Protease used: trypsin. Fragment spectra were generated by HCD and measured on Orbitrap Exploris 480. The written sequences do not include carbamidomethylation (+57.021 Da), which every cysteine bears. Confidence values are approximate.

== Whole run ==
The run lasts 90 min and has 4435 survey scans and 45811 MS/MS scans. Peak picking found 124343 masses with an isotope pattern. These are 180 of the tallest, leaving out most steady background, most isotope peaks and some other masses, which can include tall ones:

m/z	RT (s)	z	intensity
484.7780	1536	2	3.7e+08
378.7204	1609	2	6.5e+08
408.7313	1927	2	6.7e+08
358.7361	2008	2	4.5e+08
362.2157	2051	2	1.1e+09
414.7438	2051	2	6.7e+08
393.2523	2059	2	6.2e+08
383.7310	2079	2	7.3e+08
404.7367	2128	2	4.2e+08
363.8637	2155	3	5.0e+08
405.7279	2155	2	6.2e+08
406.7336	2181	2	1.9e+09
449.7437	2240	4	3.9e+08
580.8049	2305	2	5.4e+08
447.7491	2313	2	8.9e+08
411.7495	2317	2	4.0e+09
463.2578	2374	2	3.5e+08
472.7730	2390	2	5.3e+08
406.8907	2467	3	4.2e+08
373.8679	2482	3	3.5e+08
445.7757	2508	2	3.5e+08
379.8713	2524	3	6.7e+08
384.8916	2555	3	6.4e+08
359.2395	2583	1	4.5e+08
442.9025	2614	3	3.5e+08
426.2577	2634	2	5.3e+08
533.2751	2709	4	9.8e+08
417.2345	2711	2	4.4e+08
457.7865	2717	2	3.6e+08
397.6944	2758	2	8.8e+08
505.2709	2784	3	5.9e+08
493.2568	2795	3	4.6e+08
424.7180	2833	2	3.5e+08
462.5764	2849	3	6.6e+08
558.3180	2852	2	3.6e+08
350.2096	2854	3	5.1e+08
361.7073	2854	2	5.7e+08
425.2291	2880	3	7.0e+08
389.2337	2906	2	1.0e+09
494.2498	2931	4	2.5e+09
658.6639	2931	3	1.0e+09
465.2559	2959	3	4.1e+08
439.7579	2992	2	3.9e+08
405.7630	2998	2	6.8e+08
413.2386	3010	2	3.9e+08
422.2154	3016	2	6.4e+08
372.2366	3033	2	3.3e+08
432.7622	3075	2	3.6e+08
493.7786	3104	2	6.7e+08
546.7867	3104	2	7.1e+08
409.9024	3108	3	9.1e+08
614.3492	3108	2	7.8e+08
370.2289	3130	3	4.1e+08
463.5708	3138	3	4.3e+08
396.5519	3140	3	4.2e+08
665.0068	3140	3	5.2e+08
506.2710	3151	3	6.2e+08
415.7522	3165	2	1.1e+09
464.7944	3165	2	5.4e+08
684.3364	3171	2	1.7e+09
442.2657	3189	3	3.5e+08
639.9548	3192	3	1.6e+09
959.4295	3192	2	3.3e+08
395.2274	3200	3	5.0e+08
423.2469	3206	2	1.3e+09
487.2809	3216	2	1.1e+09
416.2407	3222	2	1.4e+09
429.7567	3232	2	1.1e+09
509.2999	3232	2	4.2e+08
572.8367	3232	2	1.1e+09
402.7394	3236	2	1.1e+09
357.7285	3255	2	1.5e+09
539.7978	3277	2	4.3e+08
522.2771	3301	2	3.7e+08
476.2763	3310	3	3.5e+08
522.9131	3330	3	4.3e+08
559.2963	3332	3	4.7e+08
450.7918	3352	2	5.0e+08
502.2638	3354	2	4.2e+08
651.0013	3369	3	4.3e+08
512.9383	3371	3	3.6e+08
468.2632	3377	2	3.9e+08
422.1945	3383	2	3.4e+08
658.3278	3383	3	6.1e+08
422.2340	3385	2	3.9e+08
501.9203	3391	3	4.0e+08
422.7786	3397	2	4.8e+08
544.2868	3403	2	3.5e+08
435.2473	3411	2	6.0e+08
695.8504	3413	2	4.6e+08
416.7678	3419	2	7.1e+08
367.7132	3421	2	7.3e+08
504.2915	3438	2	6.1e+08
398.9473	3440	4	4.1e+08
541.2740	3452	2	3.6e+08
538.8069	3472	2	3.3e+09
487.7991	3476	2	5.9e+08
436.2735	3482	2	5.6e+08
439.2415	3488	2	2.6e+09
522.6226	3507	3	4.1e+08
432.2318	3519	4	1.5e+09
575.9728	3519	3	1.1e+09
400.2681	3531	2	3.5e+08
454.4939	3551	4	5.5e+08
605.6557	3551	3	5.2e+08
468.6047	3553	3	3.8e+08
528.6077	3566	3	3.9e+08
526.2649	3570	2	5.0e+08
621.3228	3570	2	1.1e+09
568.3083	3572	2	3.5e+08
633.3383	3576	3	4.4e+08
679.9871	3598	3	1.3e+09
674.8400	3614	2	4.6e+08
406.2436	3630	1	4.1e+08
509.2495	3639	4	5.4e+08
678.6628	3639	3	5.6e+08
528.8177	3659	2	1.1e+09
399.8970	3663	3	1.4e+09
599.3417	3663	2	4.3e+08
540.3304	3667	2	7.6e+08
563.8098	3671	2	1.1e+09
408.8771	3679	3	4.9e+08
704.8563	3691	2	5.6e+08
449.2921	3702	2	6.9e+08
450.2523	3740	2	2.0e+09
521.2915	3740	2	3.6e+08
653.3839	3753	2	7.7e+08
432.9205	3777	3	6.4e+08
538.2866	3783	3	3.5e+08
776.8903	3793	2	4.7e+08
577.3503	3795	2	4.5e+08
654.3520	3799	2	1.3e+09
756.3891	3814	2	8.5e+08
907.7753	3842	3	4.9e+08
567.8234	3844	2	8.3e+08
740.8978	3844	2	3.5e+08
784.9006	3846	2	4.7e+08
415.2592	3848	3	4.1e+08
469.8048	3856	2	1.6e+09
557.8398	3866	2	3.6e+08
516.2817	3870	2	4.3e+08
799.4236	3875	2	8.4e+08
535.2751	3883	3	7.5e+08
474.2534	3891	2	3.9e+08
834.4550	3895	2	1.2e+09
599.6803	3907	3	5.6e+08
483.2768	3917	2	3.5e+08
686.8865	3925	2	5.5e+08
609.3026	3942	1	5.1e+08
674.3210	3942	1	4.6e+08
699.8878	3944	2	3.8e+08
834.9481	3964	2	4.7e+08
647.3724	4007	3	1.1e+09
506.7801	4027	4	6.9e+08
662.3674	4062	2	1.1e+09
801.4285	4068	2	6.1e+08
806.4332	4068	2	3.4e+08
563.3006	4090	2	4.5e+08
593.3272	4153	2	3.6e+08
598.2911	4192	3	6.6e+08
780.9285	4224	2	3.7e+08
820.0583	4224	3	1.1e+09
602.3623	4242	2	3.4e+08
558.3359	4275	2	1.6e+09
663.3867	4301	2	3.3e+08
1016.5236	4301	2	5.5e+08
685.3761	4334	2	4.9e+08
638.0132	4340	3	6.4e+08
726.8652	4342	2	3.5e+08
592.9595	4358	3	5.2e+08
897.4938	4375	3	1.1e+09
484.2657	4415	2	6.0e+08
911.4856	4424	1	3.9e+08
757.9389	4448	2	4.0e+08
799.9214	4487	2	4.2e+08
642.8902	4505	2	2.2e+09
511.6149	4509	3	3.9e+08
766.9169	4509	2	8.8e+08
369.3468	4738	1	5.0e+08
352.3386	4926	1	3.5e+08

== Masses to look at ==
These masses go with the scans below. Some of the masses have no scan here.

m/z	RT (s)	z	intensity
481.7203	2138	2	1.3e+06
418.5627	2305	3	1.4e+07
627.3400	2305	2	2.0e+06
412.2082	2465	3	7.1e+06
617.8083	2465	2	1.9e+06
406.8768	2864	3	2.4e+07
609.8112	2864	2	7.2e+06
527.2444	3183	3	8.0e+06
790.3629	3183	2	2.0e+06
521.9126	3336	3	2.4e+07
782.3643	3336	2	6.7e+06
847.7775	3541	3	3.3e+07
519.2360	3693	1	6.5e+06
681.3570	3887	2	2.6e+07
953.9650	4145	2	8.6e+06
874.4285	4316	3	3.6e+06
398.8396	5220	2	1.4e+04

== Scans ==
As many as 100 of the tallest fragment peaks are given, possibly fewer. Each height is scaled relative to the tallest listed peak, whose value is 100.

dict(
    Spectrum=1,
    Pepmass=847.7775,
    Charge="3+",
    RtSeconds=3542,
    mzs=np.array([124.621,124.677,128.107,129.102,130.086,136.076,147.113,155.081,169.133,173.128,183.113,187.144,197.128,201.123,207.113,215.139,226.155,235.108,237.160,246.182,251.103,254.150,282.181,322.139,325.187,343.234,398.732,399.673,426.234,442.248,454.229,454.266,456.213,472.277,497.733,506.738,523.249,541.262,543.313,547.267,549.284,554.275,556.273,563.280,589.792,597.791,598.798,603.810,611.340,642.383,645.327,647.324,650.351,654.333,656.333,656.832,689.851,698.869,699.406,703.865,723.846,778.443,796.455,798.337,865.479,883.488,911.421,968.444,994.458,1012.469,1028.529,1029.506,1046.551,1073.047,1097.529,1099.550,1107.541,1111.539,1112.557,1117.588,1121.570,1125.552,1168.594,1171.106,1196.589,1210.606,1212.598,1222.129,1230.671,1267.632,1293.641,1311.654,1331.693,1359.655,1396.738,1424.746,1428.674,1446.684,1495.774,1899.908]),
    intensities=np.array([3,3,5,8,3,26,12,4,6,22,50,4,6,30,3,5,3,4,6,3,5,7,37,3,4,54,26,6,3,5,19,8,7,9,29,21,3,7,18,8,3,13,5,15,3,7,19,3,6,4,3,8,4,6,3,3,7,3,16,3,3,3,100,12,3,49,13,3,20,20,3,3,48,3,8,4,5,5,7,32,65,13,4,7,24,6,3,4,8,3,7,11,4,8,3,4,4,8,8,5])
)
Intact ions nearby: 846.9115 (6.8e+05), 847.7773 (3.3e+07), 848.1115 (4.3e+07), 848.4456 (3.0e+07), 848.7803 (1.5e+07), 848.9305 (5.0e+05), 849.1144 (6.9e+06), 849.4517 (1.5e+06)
Candidate peptides:
1. VTVPAQDRDDLTLAYSPGVAEPVK (0.99)
Ions assigned:
  147.11 y1
  246.18 y2
  343.23 y3
  472.28 y4
  543.31 y5
  642.38 y6
  699.41 y7
  796.46 y8
  398.73 y8++
  883.49 y9
  442.25 y9++
  1046.55 y10
  1117.59 y11
  1230.67 y12
  1073.05 y20++
  1121.57 y21++
  1171.11 y22++
  201.12 b2
  1097.53 b10
  1210.61 b11
  1311.65 b12
  656.33 b12++
  1424.75 b13
  1495.77 b14
  129.10 y1-H2O
  130.09 y1-NH3
  454.27 y4-H2O
  778.44 y8-H2O
  865.48 y9-H2O
  1112.56 y21-H2O++
  183.11 b2-H2O
  282.18 b3-H2O
  1293.64 b12-H2O
  647.32 b12-H2O++
  703.87 b13-H2O++
  173.13 a2
  1396.74 a13
  155.08 int(PG)
  169.13 int(VP-CO)
  187.14 int(LT-CO)
  197.13 int(VP)
  207.11 int(AY-CO)
  215.14 int(LT)
  235.11 int(AY)
  251.10 int(YS)
  254.15 int(PGV)
  322.14 int(AYS)
  325.19 int(PGVA)
  454.23 int(PGVAE)
  136.08 immonium Y
  656.83 b12++ M+1

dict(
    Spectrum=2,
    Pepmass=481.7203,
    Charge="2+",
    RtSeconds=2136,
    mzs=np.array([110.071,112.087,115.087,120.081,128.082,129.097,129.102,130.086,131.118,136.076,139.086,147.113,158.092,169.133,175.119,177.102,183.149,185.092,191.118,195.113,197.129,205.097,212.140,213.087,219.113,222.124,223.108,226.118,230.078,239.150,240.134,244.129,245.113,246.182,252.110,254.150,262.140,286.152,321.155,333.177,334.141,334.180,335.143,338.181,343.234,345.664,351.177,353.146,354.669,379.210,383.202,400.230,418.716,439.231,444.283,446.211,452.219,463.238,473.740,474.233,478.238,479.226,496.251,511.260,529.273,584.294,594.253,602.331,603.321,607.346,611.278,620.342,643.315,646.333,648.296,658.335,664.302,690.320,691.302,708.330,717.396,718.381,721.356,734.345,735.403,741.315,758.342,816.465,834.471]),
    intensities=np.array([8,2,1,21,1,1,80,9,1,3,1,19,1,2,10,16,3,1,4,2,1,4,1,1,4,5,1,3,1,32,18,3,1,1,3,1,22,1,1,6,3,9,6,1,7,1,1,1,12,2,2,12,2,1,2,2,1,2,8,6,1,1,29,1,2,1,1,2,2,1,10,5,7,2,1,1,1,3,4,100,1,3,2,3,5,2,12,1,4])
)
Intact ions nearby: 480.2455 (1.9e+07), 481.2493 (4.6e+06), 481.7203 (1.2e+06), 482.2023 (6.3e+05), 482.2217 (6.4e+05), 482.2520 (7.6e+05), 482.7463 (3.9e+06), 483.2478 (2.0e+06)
Candidate peptides:
1. GFDNEPQR (0.99)
Ions assigned:
  175.12 y1
  400.23 y3
  529.27 y4
  643.32 y5
  758.34 y6
  205.10 b2
  158.09 y1-NH3
  286.15 y2-NH3
  383.20 y3-NH3
  511.26 y4-H2O
  741.32 y6-NH3
  177.10 a2
  112.09 immonium R-NH3
  120.08 immonium F
Apparently also in the isolation window: KVQYTPVK [z=2] - y1 147.11, y2 246.18, y3 343.23, y4 444.28, y5 607.35, b5 620.34, b6 717.40, y6 735.40, b7 816.47, y7 834.47

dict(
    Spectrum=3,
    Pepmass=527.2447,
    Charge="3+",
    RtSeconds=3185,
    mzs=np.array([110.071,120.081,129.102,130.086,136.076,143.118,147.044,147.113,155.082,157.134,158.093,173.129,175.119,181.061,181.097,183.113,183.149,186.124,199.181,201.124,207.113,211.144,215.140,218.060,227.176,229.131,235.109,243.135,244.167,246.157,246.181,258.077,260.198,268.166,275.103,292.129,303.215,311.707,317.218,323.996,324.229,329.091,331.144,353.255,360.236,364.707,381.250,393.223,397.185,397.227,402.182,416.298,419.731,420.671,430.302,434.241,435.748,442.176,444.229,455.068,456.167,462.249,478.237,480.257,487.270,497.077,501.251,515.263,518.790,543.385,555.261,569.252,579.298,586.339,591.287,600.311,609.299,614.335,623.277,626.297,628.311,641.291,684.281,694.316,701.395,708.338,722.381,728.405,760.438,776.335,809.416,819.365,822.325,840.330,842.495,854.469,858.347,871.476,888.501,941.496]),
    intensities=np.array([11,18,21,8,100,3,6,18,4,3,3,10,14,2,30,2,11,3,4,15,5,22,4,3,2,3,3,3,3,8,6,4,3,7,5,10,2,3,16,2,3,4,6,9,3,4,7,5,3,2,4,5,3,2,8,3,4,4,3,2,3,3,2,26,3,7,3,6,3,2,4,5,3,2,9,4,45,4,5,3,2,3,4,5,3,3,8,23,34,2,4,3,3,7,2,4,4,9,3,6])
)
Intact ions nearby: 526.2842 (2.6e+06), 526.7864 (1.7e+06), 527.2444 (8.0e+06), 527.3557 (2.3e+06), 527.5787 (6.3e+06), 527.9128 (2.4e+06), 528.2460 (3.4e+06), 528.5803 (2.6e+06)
Candidate peptides:
1. GM[Oxidation]HNLDSSIESFAR (0.99)
Ions assigned:
  175.12 y1
  246.16 y2
  393.22 y3
  480.26 y4
  609.30 y5
  722.38 y6
  809.42 y7
  456.17 b4
  569.25 b5
  684.28 b6
  858.35 b8
  158.09 y1-NH3
  229.13 y2-NH3
  462.25 y4-H2O
  591.29 y5-H2O
  840.33 b8-H2O
  420.67 b8-H2O++
  110.07 immonium H
  120.08 immonium F

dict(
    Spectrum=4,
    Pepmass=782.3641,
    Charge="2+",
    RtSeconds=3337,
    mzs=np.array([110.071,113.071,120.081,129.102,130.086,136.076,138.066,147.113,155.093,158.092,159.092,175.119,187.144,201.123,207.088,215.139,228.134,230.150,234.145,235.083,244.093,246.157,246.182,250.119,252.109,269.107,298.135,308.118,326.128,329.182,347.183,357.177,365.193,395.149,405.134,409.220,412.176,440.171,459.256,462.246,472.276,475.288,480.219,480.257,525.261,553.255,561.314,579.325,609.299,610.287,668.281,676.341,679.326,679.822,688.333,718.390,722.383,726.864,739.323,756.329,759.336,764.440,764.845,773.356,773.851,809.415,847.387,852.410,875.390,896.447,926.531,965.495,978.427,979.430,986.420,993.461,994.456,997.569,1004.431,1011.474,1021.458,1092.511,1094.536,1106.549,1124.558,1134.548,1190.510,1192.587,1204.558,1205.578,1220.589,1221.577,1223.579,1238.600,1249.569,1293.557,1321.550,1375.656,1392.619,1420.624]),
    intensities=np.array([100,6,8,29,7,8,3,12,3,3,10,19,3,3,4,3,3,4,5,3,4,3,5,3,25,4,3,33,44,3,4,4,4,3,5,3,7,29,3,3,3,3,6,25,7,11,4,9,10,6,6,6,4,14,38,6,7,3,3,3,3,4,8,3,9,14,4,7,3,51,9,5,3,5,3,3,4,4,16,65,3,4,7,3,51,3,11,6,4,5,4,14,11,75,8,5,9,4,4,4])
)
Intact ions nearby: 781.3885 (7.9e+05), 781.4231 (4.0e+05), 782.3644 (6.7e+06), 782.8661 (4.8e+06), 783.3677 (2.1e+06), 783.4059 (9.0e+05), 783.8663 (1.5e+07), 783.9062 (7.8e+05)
Compared with scan 3, the neutral mass is about 16.00 Da lighter. Shared peaks include scan 3's y1, y2, y4, y5, y6 and y7. Moved by the same mass: scan 3's b4 to 440.17, b5 to 553.26, b6 to 668.28.
Candidate peptides:
1. GMHNLDSSIESFAR (0.99)
Ions assigned:
  175.12 y1
  246.16 y2
  480.26 y4
  609.30 y5
  722.38 y6
  809.42 y7
  896.45 y8
  1011.47 y9
  1124.56 y10
  1238.60 y11
  1375.66 y12
  688.33 y12++
  326.13 b3
  440.17 b4
  553.26 b5
  668.28 b6
  158.09 y1-NH3
  462.25 y4-H2O
  993.46 y9-H2O
  994.46 y9-NH3
  1106.55 y10-H2O
  1220.59 y11-H2O
  1221.58 y11-NH3
  679.33 y12-H2O++
  679.82 y12-NH3++
  308.12 b3-H2O
  298.14 a3
  412.18 a4
  525.26 a5
  773.36 precursor-H2O++
  773.85 precursor-NH3++
  201.12 int(SI)
  228.13 int(NL)
  252.11 int(HN)
  269.11 int(MH)
  365.19 int(HNL)
  480.22 int(HNLD)
  110.07 immonium H
  120.08 immonium F

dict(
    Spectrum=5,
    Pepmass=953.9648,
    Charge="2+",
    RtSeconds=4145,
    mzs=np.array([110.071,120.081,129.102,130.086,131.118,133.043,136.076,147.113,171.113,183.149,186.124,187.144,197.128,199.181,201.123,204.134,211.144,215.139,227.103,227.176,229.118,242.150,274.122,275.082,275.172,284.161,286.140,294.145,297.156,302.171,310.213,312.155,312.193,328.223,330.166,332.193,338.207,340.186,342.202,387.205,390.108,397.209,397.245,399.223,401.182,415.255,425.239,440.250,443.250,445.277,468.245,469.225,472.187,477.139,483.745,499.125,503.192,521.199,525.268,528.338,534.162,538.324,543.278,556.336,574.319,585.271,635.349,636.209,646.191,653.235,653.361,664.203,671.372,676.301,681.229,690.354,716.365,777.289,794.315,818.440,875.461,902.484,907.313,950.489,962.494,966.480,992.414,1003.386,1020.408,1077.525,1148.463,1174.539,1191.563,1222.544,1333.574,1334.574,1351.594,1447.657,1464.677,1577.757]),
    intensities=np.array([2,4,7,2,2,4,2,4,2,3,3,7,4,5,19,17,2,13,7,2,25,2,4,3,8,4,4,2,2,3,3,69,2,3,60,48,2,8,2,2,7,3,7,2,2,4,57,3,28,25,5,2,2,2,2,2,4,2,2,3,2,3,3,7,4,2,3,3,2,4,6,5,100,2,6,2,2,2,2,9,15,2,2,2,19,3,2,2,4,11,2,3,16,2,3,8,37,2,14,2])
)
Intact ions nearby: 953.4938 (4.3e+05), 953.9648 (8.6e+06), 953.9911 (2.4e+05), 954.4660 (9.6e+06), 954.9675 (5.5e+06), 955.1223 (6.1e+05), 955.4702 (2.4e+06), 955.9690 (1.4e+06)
Candidate peptides:
1. DLTLICNDSGFPEIGAGK (0.99)
Ions assigned:
  147.11 y1
  204.13 y2
  275.17 y3
  332.19 y4
  445.28 y5
  574.32 y6
  671.37 y7
  818.44 y8
  875.46 y9
  962.49 y10
  1077.53 y11
  1191.56 y12
  1351.59 y13
  676.30 y13++
  1464.68 y14
  1577.76 y15
  229.12 b2
  330.17 b3
  443.25 b4
  556.34 b5
  716.37 b6
  129.10 y1-H2O
  130.09 y1-NH3
  186.12 y2-H2O
  653.36 y7-H2O
  1174.54 y12-NH3
  1333.57 y13-H2O
  1334.57 y13-NH3
  1447.66 y14-NH3
  312.16 b3-H2O
  425.24 b4-H2O
  538.32 b5-H2O
  201.12 a2
  302.17 a3
  415.26 a4
  528.34 a5
  171.11 int(IG)
  187.14 int(LT-CO)
  197.13 int(LT-H2O)
  199.18 int(LI-CO)
  215.14 int(LT)
  227.10 int(PE)
  227.18 int(LI)
  242.15 int(IGA)
  274.12 int(IC)
  275.08 int(CN)
  310.21 int(LTL-H2O)
  328.22 int(LTL)
  340.19 int(PEI)
  387.21 int(LIC)
  390.11 int(CND)
  397.21 int(PEIG)
  468.25 int(PEIGA)
  477.14 int(CNDS)
  503.19 int(ICND)
  525.27 int(PEIGAG)
  120.08 immonium F
  133.04 immonium C(cam)

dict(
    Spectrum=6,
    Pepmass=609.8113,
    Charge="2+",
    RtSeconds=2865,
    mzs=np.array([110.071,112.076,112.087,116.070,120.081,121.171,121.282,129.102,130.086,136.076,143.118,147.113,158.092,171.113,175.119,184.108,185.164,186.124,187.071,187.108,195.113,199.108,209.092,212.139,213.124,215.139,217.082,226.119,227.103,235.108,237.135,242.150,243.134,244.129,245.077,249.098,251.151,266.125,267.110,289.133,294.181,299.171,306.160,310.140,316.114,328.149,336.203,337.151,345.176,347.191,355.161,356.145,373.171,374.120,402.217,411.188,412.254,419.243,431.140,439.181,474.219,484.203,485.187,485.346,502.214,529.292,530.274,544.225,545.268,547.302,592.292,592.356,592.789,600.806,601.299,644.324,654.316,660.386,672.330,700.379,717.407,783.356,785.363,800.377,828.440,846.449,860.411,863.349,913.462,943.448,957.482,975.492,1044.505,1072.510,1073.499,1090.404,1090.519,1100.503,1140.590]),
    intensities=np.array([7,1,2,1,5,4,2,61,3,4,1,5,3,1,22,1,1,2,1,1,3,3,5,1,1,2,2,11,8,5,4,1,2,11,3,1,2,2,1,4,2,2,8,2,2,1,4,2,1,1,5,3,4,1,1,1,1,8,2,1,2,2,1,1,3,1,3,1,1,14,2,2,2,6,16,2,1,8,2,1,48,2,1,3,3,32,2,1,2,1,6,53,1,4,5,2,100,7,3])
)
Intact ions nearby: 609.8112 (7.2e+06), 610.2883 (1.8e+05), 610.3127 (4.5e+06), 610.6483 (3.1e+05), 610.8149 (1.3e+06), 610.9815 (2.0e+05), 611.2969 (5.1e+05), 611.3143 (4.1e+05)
Candidate peptides:
1. KDEEGLQIMR (0.99)
Ions assigned:
  175.12 y1
  306.16 y2
  419.24 y3
  547.30 y4
  660.39 y5
  717.41 y6
  846.45 y7
  975.49 y8
  1090.52 y9
  244.13 b2
  373.17 b3
  502.21 b4
  800.38 b7
  913.46 b8
  1044.51 b9
  158.09 y1-NH3
  289.13 y2-NH3
  402.22 y3-NH3
  529.29 y4-H2O
  530.27 y4-NH3
  700.38 y6-NH3
  828.44 y7-H2O
  957.48 y8-H2O
  1072.51 y9-H2O
  1073.50 y9-NH3
  226.12 b2-H2O
  227.10 b2-NH3
  355.16 b3-H2O
  356.15 b3-NH3
  484.20 b4-H2O
  485.19 b4-NH3
  328.15 b6-NH3++
  783.36 b7-NH3
  345.18 a3
  474.22 a4
  600.81 precursor-H2O++
  601.30 precursor-NH3++
  143.12 int(GL-CO)
  171.11 int(GL)
  187.07 int(EG)
  217.08 int(DE-CO)
  242.15 int(LQ)
  245.08 int(DE)
  299.17 int(GLQ)
  316.11 int(EEG)
  374.12 int(DEE)
  412.25 int(GLQI)
  431.14 int(DEEG)
  112.09 immonium R-NH3

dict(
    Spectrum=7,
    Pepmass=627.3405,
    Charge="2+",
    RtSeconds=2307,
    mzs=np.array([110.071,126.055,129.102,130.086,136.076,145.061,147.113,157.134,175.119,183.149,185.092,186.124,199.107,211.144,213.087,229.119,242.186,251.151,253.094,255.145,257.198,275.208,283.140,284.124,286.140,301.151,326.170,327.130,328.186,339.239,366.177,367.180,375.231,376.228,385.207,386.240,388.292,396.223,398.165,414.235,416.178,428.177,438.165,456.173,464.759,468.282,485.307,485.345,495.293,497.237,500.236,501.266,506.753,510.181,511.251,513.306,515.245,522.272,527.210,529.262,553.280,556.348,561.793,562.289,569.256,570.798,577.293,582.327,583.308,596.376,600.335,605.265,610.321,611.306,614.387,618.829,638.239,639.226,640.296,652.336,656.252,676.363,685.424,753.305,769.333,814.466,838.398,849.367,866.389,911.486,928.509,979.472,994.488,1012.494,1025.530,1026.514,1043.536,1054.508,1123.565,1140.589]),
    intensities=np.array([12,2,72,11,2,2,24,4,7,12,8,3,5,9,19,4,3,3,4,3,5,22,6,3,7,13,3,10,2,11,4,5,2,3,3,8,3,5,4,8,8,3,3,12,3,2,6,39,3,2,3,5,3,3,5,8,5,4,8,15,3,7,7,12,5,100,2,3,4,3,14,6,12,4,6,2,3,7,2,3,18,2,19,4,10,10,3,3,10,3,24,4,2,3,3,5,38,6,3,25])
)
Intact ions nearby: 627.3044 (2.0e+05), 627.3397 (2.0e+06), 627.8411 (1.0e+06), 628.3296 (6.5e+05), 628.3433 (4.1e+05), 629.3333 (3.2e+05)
Candidate peptides:
1. IPDNEAEPIKK (0.99)
Ions assigned:
  147.11 y1
  275.21 y2
  388.29 y3
  485.35 y4
  614.39 y5
  685.42 y6
  814.47 y7
  928.51 y8
  464.76 y8++
  1043.54 y9
  522.27 y9++
  1140.59 y10
  570.80 y10++
  211.14 b2
  326.17 b3
  569.26 b5
  640.30 b6
  769.33 b7
  866.39 b8
  979.47 b9
  129.10 y1-H2O
  130.09 y1-NH3
  257.20 y2-H2O
  596.38 y5-H2O
  911.49 y8-NH3
  1025.53 y9-H2O
  1026.51 y9-NH3
  1123.57 y10-NH3
  561.79 y10-H2O++
  562.29 y10-NH3++
  849.37 b8-NH3
  183.15 a2
  838.40 a8
  618.83 precursor-NH3++
  185.09 int(PD-CO)
  213.09 int(PD)
  242.19 int(IK)
  327.13 int(PDN)
  339.24 int(PIK)
  456.17 int(PDNE)
  468.28 int(EPIK)
  527.21 int(PDNEA)
  656.25 int(PDNEAE)

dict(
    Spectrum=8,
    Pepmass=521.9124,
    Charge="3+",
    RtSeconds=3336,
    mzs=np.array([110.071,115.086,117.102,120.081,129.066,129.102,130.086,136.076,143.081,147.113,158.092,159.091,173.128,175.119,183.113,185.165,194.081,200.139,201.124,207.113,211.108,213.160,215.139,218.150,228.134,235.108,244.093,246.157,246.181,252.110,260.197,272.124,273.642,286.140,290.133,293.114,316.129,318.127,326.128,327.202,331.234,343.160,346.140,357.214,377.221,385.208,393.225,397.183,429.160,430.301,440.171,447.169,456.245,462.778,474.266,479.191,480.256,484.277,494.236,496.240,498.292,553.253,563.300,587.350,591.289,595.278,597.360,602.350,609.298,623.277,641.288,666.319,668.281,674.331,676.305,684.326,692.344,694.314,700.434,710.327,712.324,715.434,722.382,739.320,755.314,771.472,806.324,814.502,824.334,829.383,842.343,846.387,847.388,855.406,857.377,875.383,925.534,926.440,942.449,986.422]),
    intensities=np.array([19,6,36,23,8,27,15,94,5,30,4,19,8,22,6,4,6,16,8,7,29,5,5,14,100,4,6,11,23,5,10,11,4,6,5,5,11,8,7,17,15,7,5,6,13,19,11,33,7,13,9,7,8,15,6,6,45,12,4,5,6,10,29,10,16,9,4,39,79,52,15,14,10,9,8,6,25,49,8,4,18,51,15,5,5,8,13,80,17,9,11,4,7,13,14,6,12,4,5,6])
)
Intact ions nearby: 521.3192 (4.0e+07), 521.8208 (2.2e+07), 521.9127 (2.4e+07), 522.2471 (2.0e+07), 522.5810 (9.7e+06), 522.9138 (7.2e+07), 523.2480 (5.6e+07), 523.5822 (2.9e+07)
The same neutral mass as scan 4, at another charge and at about the same time. The peaks in common include scan 4's b4, b5, b6, y1, y2, y4, y5 and y6.
Candidate peptides:
1. GMHNLDSSIESFAR (0.99)
Ions assigned:
  175.12 y1
  246.16 y2
  393.23 y3
  480.26 y4
  609.30 y5
  722.38 y6
  326.13 b3
  440.17 b4
  553.25 b5
  668.28 b6
  755.31 b7
  842.34 b8
  158.09 y1-NH3
  591.29 y5-H2O
  824.33 b8-H2O
  110.07 immonium H
  120.08 immonium F

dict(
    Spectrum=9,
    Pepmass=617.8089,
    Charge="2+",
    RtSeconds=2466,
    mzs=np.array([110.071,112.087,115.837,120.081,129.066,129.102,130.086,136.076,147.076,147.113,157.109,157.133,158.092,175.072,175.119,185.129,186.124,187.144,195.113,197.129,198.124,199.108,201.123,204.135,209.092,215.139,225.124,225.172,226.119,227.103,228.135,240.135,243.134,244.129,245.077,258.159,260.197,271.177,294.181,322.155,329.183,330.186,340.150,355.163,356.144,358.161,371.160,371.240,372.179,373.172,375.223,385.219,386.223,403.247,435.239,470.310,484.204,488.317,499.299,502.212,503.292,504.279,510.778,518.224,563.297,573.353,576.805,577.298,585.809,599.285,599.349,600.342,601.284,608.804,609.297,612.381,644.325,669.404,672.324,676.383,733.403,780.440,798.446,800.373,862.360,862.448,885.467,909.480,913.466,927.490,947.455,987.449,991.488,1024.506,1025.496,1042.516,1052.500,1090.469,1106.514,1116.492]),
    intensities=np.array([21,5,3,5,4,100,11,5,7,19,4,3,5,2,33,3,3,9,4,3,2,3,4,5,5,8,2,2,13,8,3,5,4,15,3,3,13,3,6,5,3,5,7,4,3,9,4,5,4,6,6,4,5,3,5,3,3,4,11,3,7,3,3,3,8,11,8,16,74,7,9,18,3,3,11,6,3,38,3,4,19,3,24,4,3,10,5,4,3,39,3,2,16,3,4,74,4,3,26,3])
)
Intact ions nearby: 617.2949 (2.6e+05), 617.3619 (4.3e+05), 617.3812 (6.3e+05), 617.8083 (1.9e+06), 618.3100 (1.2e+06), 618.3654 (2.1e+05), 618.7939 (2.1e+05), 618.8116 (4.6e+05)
Compared with scan 6, the neutral mass is about 16.00 Da heavier. Recurring here: that scan's b2, b3, b4, b7, b8 and y1. Shifted by that mass: that scan's y2 to 322.16, y3 to 435.24, y4 to 563.30, y5 to 676.38, y6 to 733.40.
Candidate peptides:
1. KDEEGLQIM[Oxidation]R (0.99)
Ions assigned:
  175.12 y1
  322.16 y2
  435.24 y3
  563.30 y4
  676.38 y5
  733.40 y6
  862.45 y7
  991.49 y8
  1106.51 y9
  244.13 b2
  373.17 b3
  502.21 b4
  672.32 b6
  800.37 b7
  913.47 b8
  157.11 y1-H2O
  158.09 y1-NH3
  371.24 y3-CH4SO
  499.30 y4-CH4SO
  612.38 y5-CH4SO
  669.40 y6-CH4SO
  798.45 y7-CH4SO
  927.49 y8-CH4SO
  1042.52 y9-CH4SO
  226.12 b2-H2O
  227.10 b2-NH3
  355.16 b3-H2O
  356.14 b3-NH3
  484.20 b4-H2O
  644.33 a6
  885.47 a8
  585.81 precursor-CH4SO++
  608.80 precursor-H2O++
  609.30 precursor-NH3++
  112.09 immonium R-NH3

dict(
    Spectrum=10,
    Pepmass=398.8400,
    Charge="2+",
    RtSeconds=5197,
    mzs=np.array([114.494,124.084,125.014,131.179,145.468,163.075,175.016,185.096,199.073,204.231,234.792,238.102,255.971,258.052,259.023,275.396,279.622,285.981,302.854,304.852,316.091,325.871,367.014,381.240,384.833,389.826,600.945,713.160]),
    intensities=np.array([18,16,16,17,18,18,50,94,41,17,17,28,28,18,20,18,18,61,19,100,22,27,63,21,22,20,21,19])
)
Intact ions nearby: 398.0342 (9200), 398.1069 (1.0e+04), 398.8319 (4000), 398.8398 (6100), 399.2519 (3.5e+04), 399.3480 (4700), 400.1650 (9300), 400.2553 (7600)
Candidate peptides: not identified

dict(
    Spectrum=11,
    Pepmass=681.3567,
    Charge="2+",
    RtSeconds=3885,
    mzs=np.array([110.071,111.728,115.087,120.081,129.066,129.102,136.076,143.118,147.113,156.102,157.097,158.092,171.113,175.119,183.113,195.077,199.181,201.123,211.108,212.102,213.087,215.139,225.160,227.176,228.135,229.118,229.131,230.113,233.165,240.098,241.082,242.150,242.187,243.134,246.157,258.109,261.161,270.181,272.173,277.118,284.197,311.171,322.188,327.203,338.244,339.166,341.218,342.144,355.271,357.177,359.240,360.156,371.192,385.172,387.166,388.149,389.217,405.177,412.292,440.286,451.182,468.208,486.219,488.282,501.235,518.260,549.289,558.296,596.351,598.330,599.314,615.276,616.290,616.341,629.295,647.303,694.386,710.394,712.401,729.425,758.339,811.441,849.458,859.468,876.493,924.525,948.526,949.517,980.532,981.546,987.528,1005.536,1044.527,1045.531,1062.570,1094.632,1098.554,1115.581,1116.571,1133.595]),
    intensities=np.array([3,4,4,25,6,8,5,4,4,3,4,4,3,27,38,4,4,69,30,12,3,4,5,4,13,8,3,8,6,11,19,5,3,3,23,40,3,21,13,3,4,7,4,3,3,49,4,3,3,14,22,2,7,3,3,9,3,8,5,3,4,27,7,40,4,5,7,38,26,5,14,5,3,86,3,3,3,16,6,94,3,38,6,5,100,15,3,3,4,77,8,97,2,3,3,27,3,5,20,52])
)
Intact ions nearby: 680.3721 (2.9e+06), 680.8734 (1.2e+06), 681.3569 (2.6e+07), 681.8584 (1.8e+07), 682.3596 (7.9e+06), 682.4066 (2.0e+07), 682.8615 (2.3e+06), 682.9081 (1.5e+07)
Candidate peptides:
1. EVQEFLQEIAR (0.99)
Ions assigned:
  175.12 y1
  246.16 y2
  359.24 y3
  488.28 y4
  616.34 y5
  729.43 y6
  876.49 y7
  1005.54 y8
  1133.60 y9
  229.12 b2
  357.18 b3
  486.22 b4
  158.09 y1-NH3
  229.13 y2-NH3
  598.33 y5-H2O
  599.31 y5-NH3
  712.40 y6-NH3
  859.47 y7-NH3
  987.53 y8-H2O
  1115.58 y9-H2O
  558.30 y9-H2O++
  211.11 b2-H2O
  339.17 b3-H2O
  468.21 b4-H2O
  615.28 b5-H2O
  1098.55 b9-H2O
  201.12 a2
  215.14 int(EI-CO)
  228.14 int(VQ)
  230.11 int(QE-CO)
  233.17 int(FL-CO)
  240.10 int(QE-H2O)
  242.15 int(LQ)
  243.13 int(EI)
  258.11 int(QE)
  261.16 int(FL)
  277.12 int(EF)
  371.19 int(LQE)
  387.17 int(QEF-H2O)
  389.22 int(FLQ)
  405.18 int(QEF)
  518.26 int(QEFL)
  120.08 immonium F

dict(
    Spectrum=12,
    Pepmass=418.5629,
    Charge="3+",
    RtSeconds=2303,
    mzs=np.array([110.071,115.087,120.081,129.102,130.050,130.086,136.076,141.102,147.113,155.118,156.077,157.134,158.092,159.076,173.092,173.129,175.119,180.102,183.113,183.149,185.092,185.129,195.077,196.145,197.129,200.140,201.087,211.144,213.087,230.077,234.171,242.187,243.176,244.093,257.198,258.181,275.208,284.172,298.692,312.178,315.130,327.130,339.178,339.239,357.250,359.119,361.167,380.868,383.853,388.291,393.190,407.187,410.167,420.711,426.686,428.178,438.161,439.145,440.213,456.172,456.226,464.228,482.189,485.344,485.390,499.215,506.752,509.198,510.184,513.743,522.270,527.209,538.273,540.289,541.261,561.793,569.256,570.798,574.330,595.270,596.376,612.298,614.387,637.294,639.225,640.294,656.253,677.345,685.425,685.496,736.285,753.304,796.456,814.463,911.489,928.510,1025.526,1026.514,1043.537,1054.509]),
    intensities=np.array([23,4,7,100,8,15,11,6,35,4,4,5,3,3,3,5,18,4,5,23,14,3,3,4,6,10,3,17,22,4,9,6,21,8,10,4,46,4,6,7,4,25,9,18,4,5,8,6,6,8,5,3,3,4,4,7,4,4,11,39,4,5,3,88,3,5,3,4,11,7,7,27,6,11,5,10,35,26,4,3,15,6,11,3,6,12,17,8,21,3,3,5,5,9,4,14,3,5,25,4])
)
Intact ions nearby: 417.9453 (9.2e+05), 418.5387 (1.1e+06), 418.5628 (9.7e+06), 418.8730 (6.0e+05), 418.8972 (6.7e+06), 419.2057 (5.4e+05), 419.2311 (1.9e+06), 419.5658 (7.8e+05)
The same neutral mass as scan 7, at another charge and at about the same time. The peaks in common include scan 7's y4, y5, y6, y7, y8, y9, y9++ and y10++.
Candidate peptides:
1. IPDNEAEPIKK (0.99)
Ions assigned:
  147.11 y1
  275.21 y2
  388.29 y3
  485.34 y4
  243.18 y4++
  614.39 y5
  685.43 y6
  814.46 y7
  928.51 y8
  1043.54 y9
  522.27 y9++
  570.80 y10++
  380.87 y10+++
  211.14 b2
  440.21 b4
  569.26 b5
  640.29 b6
  129.10 y1-H2O
  130.09 y1-NH3
  257.20 y2-H2O
  258.18 y2-NH3
  596.38 y5-H2O
  298.69 y5-H2O++
  796.46 y7-H2O
  911.49 y8-NH3
  1025.53 y9-H2O
  1026.51 y9-NH3
  561.79 y10-H2O++
  183.15 a2
  541.26 a5
  612.30 a6
  173.09 int(EA-CO)
  185.09 int(PD-CO)
  201.09 int(EA)
  213.09 int(PD)
  230.08 int(DN)
  242.19 int(IK)
  244.09 int(NE)
  315.13 int(NEA)
  327.13 int(PDN)
  339.24 int(PIK)
  359.12 int(DNE)
  456.17 int(PDNE)
  527.21 int(PDNEA)
  656.25 int(PDNEAE)

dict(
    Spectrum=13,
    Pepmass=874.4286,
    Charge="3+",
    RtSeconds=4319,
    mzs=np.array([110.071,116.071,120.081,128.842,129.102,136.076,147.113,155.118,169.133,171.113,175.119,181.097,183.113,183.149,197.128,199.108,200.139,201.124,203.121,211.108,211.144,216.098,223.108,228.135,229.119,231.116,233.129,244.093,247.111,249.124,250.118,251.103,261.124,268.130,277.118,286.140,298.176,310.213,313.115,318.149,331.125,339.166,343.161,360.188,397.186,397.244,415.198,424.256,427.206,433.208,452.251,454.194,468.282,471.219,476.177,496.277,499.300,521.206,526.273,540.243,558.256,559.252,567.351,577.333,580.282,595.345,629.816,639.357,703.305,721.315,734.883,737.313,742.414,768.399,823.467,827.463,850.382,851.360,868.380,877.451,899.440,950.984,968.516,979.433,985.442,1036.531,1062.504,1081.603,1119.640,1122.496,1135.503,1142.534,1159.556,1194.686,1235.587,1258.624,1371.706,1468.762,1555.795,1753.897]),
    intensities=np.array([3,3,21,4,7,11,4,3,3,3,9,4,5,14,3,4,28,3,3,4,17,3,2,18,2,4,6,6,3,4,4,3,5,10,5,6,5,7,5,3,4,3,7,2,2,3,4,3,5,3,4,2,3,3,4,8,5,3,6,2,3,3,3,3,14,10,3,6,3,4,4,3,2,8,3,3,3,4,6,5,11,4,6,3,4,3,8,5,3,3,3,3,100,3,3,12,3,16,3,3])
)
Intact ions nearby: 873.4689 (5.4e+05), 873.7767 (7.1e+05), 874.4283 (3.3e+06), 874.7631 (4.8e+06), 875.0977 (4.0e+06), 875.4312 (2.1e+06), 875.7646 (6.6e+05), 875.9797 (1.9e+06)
Candidate peptides:
1. NLDQSYFPTSPIVPYMEIVHDR (0.99)
Ions assigned:
  175.12 y1
  427.21 y3
  526.27 y4
  639.36 y5
  768.40 y6
  899.44 y7
  1062.50 y8
  1159.56 y9
  580.28 y9++
  1258.62 y10
  629.82 y10++
  1371.71 y11
  1468.76 y12
  734.88 y12++
  1555.80 y13
  1753.90 y15
  877.45 y15++
  950.98 y16++
  228.14 b2
  343.16 b3
  471.22 b4
  558.26 b5
  721.32 b6
  868.38 b7
  1142.53 y9-NH3
  211.11 b2-NH3
  454.19 b4-NH3
  540.24 b5-H2O
  703.31 b6-H2O
  851.36 b7-NH3
  1135.50 b10-H2O
  200.14 a2
  169.13 int(VP-CO)
  171.11 int(PT-CO)
  181.10 int(PT-H2O)
  183.15 int(PI-CO)
  197.13 int(VP)
  199.11 int(PT)
  201.12 int(LD-CO)
  211.14 int(PI)
  216.10 int(QS)
  223.11 int(SY-CO)
  229.12 int(LD)
  233.13 int(PY-CO)
  244.09 int(DQ)
  251.10 int(SY)
  261.12 int(PY)
  268.13 int(PTS-H2O)
  286.14 int(PTS)
  298.18 int(SPI)
  310.21 int(PIV)
  313.12 int(DQS-H2O)
  331.13 int(DQS)
  397.24 int(SPIV)
  433.21 int(FPTS)
  496.28 int(PTSPI)
  521.21 int(PYME)
  595.35 int(PTSPIV)
  110.07 immonium H
  120.08 immonium F
  136.08 immonium Y

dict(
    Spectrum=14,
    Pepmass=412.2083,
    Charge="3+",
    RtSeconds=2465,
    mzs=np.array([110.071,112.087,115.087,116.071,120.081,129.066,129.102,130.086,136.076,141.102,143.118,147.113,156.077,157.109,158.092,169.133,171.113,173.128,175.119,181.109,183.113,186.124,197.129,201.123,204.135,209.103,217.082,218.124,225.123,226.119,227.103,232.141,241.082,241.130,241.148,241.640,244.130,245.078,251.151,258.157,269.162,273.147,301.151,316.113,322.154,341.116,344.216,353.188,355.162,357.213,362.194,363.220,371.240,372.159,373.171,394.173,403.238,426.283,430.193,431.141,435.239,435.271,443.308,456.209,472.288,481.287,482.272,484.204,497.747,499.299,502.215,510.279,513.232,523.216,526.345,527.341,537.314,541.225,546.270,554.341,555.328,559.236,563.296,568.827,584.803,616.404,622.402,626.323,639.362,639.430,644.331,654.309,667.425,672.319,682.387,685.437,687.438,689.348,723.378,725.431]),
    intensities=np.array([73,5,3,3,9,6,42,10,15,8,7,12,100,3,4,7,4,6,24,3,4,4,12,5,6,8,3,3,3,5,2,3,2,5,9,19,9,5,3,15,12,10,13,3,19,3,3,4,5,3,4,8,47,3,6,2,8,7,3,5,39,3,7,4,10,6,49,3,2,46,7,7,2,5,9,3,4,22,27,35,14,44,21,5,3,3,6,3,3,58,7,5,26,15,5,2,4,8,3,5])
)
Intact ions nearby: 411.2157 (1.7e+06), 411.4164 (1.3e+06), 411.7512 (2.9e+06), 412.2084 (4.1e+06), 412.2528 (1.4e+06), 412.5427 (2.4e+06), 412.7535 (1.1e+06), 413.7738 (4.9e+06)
The same neutral mass as scan 9, in a different charge state and at about the same time. The peaks in common include that scan's b2, b3, b4, b6, y1, y2, y3 and y4.
Candidate peptides:
1. KDEEGLQIM[Oxidation]R (0.99)
Ions assigned:
  175.12 y1
  322.15 y2
  435.24 y3
  218.12 y3++
  563.30 y4
  244.13 b2
  373.17 b3
  502.22 b4
  559.24 b5
  672.32 b6
  157.11 y1-H2O
  158.09 y1-NH3
  258.16 y2-CH4SO
  371.24 y3-CH4SO
  186.12 y3-CH4SO++
  499.30 y4-CH4SO
  546.27 y4-NH3
  226.12 b2-H2O
  227.10 b2-NH3
  355.16 b3-H2O
  484.20 b4-H2O
  541.23 b5-H2O
  654.31 b6-H2O
  316.11 int(EEG)
  431.14 int(DEEG)
  112.09 immonium R-NH3

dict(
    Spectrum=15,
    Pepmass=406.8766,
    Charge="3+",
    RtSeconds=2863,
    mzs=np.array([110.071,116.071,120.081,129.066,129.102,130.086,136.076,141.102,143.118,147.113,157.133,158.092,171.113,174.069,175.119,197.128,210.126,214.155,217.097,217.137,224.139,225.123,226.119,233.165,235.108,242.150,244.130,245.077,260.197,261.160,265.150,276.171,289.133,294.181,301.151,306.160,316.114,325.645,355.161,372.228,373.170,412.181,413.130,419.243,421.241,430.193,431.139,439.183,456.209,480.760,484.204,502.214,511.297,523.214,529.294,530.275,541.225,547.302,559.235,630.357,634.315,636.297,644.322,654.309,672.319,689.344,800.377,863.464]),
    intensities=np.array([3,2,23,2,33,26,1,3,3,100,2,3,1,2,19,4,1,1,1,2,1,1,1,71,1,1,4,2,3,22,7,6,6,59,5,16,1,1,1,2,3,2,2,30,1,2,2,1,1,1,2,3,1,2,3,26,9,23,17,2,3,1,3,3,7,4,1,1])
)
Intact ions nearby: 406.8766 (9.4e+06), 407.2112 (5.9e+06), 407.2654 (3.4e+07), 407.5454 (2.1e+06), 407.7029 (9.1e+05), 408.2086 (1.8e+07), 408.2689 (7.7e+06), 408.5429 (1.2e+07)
The same neutral mass as scan 6, in a different charge state and at about the same time. Shared peaks include scan 6's b2, b3, b4, b7, y1, y2, y3 and y4.
Candidate peptides:
1. KDEEGLQIMR (0.99)
Ions assigned:
  175.12 y1
  306.16 y2
  419.24 y3
  210.13 y3++
  547.30 y4
  244.13 b2
  373.17 b3
  502.21 b4
  559.24 b5
  672.32 b6
  800.38 b7
  158.09 y1-NH3
  289.13 y2-NH3
  529.29 y4-H2O
  530.28 y4-NH3
  226.12 b2-H2O
  355.16 b3-H2O
  484.20 b4-H2O
  541.23 b5-H2O
  654.31 b6-H2O
  644.32 a6
  316.11 int(EEG)
  431.14 int(DEEG)

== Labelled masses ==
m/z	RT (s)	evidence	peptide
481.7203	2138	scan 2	GFDNEPQR
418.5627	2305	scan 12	IPDNEAEPIKK
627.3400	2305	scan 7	IPDNEAEPIKK
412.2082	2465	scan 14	KDEEGLQIM[Oxidation]R
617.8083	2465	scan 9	KDEEGLQIM[Oxidation]R
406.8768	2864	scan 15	KDEEGLQIMR
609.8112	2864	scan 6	KDEEGLQIMR
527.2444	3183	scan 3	GM[Oxidation]HNLDSSIESFAR
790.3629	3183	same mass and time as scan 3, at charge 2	GM[Oxidation]HNLDSSIESFAR
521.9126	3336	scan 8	GMHNLDSSIESFAR
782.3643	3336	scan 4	GMHNLDSSIESFAR
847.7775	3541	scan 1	VTVPAQDRDDLTLAYSPGVAEPVK
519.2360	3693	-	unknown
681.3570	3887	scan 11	EVQEFLQEIAR
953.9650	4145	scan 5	DLTLICNDSGFPEIGAGK
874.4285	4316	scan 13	NLDQSYFPTSPIVPYMEIVHDR
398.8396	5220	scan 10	unknown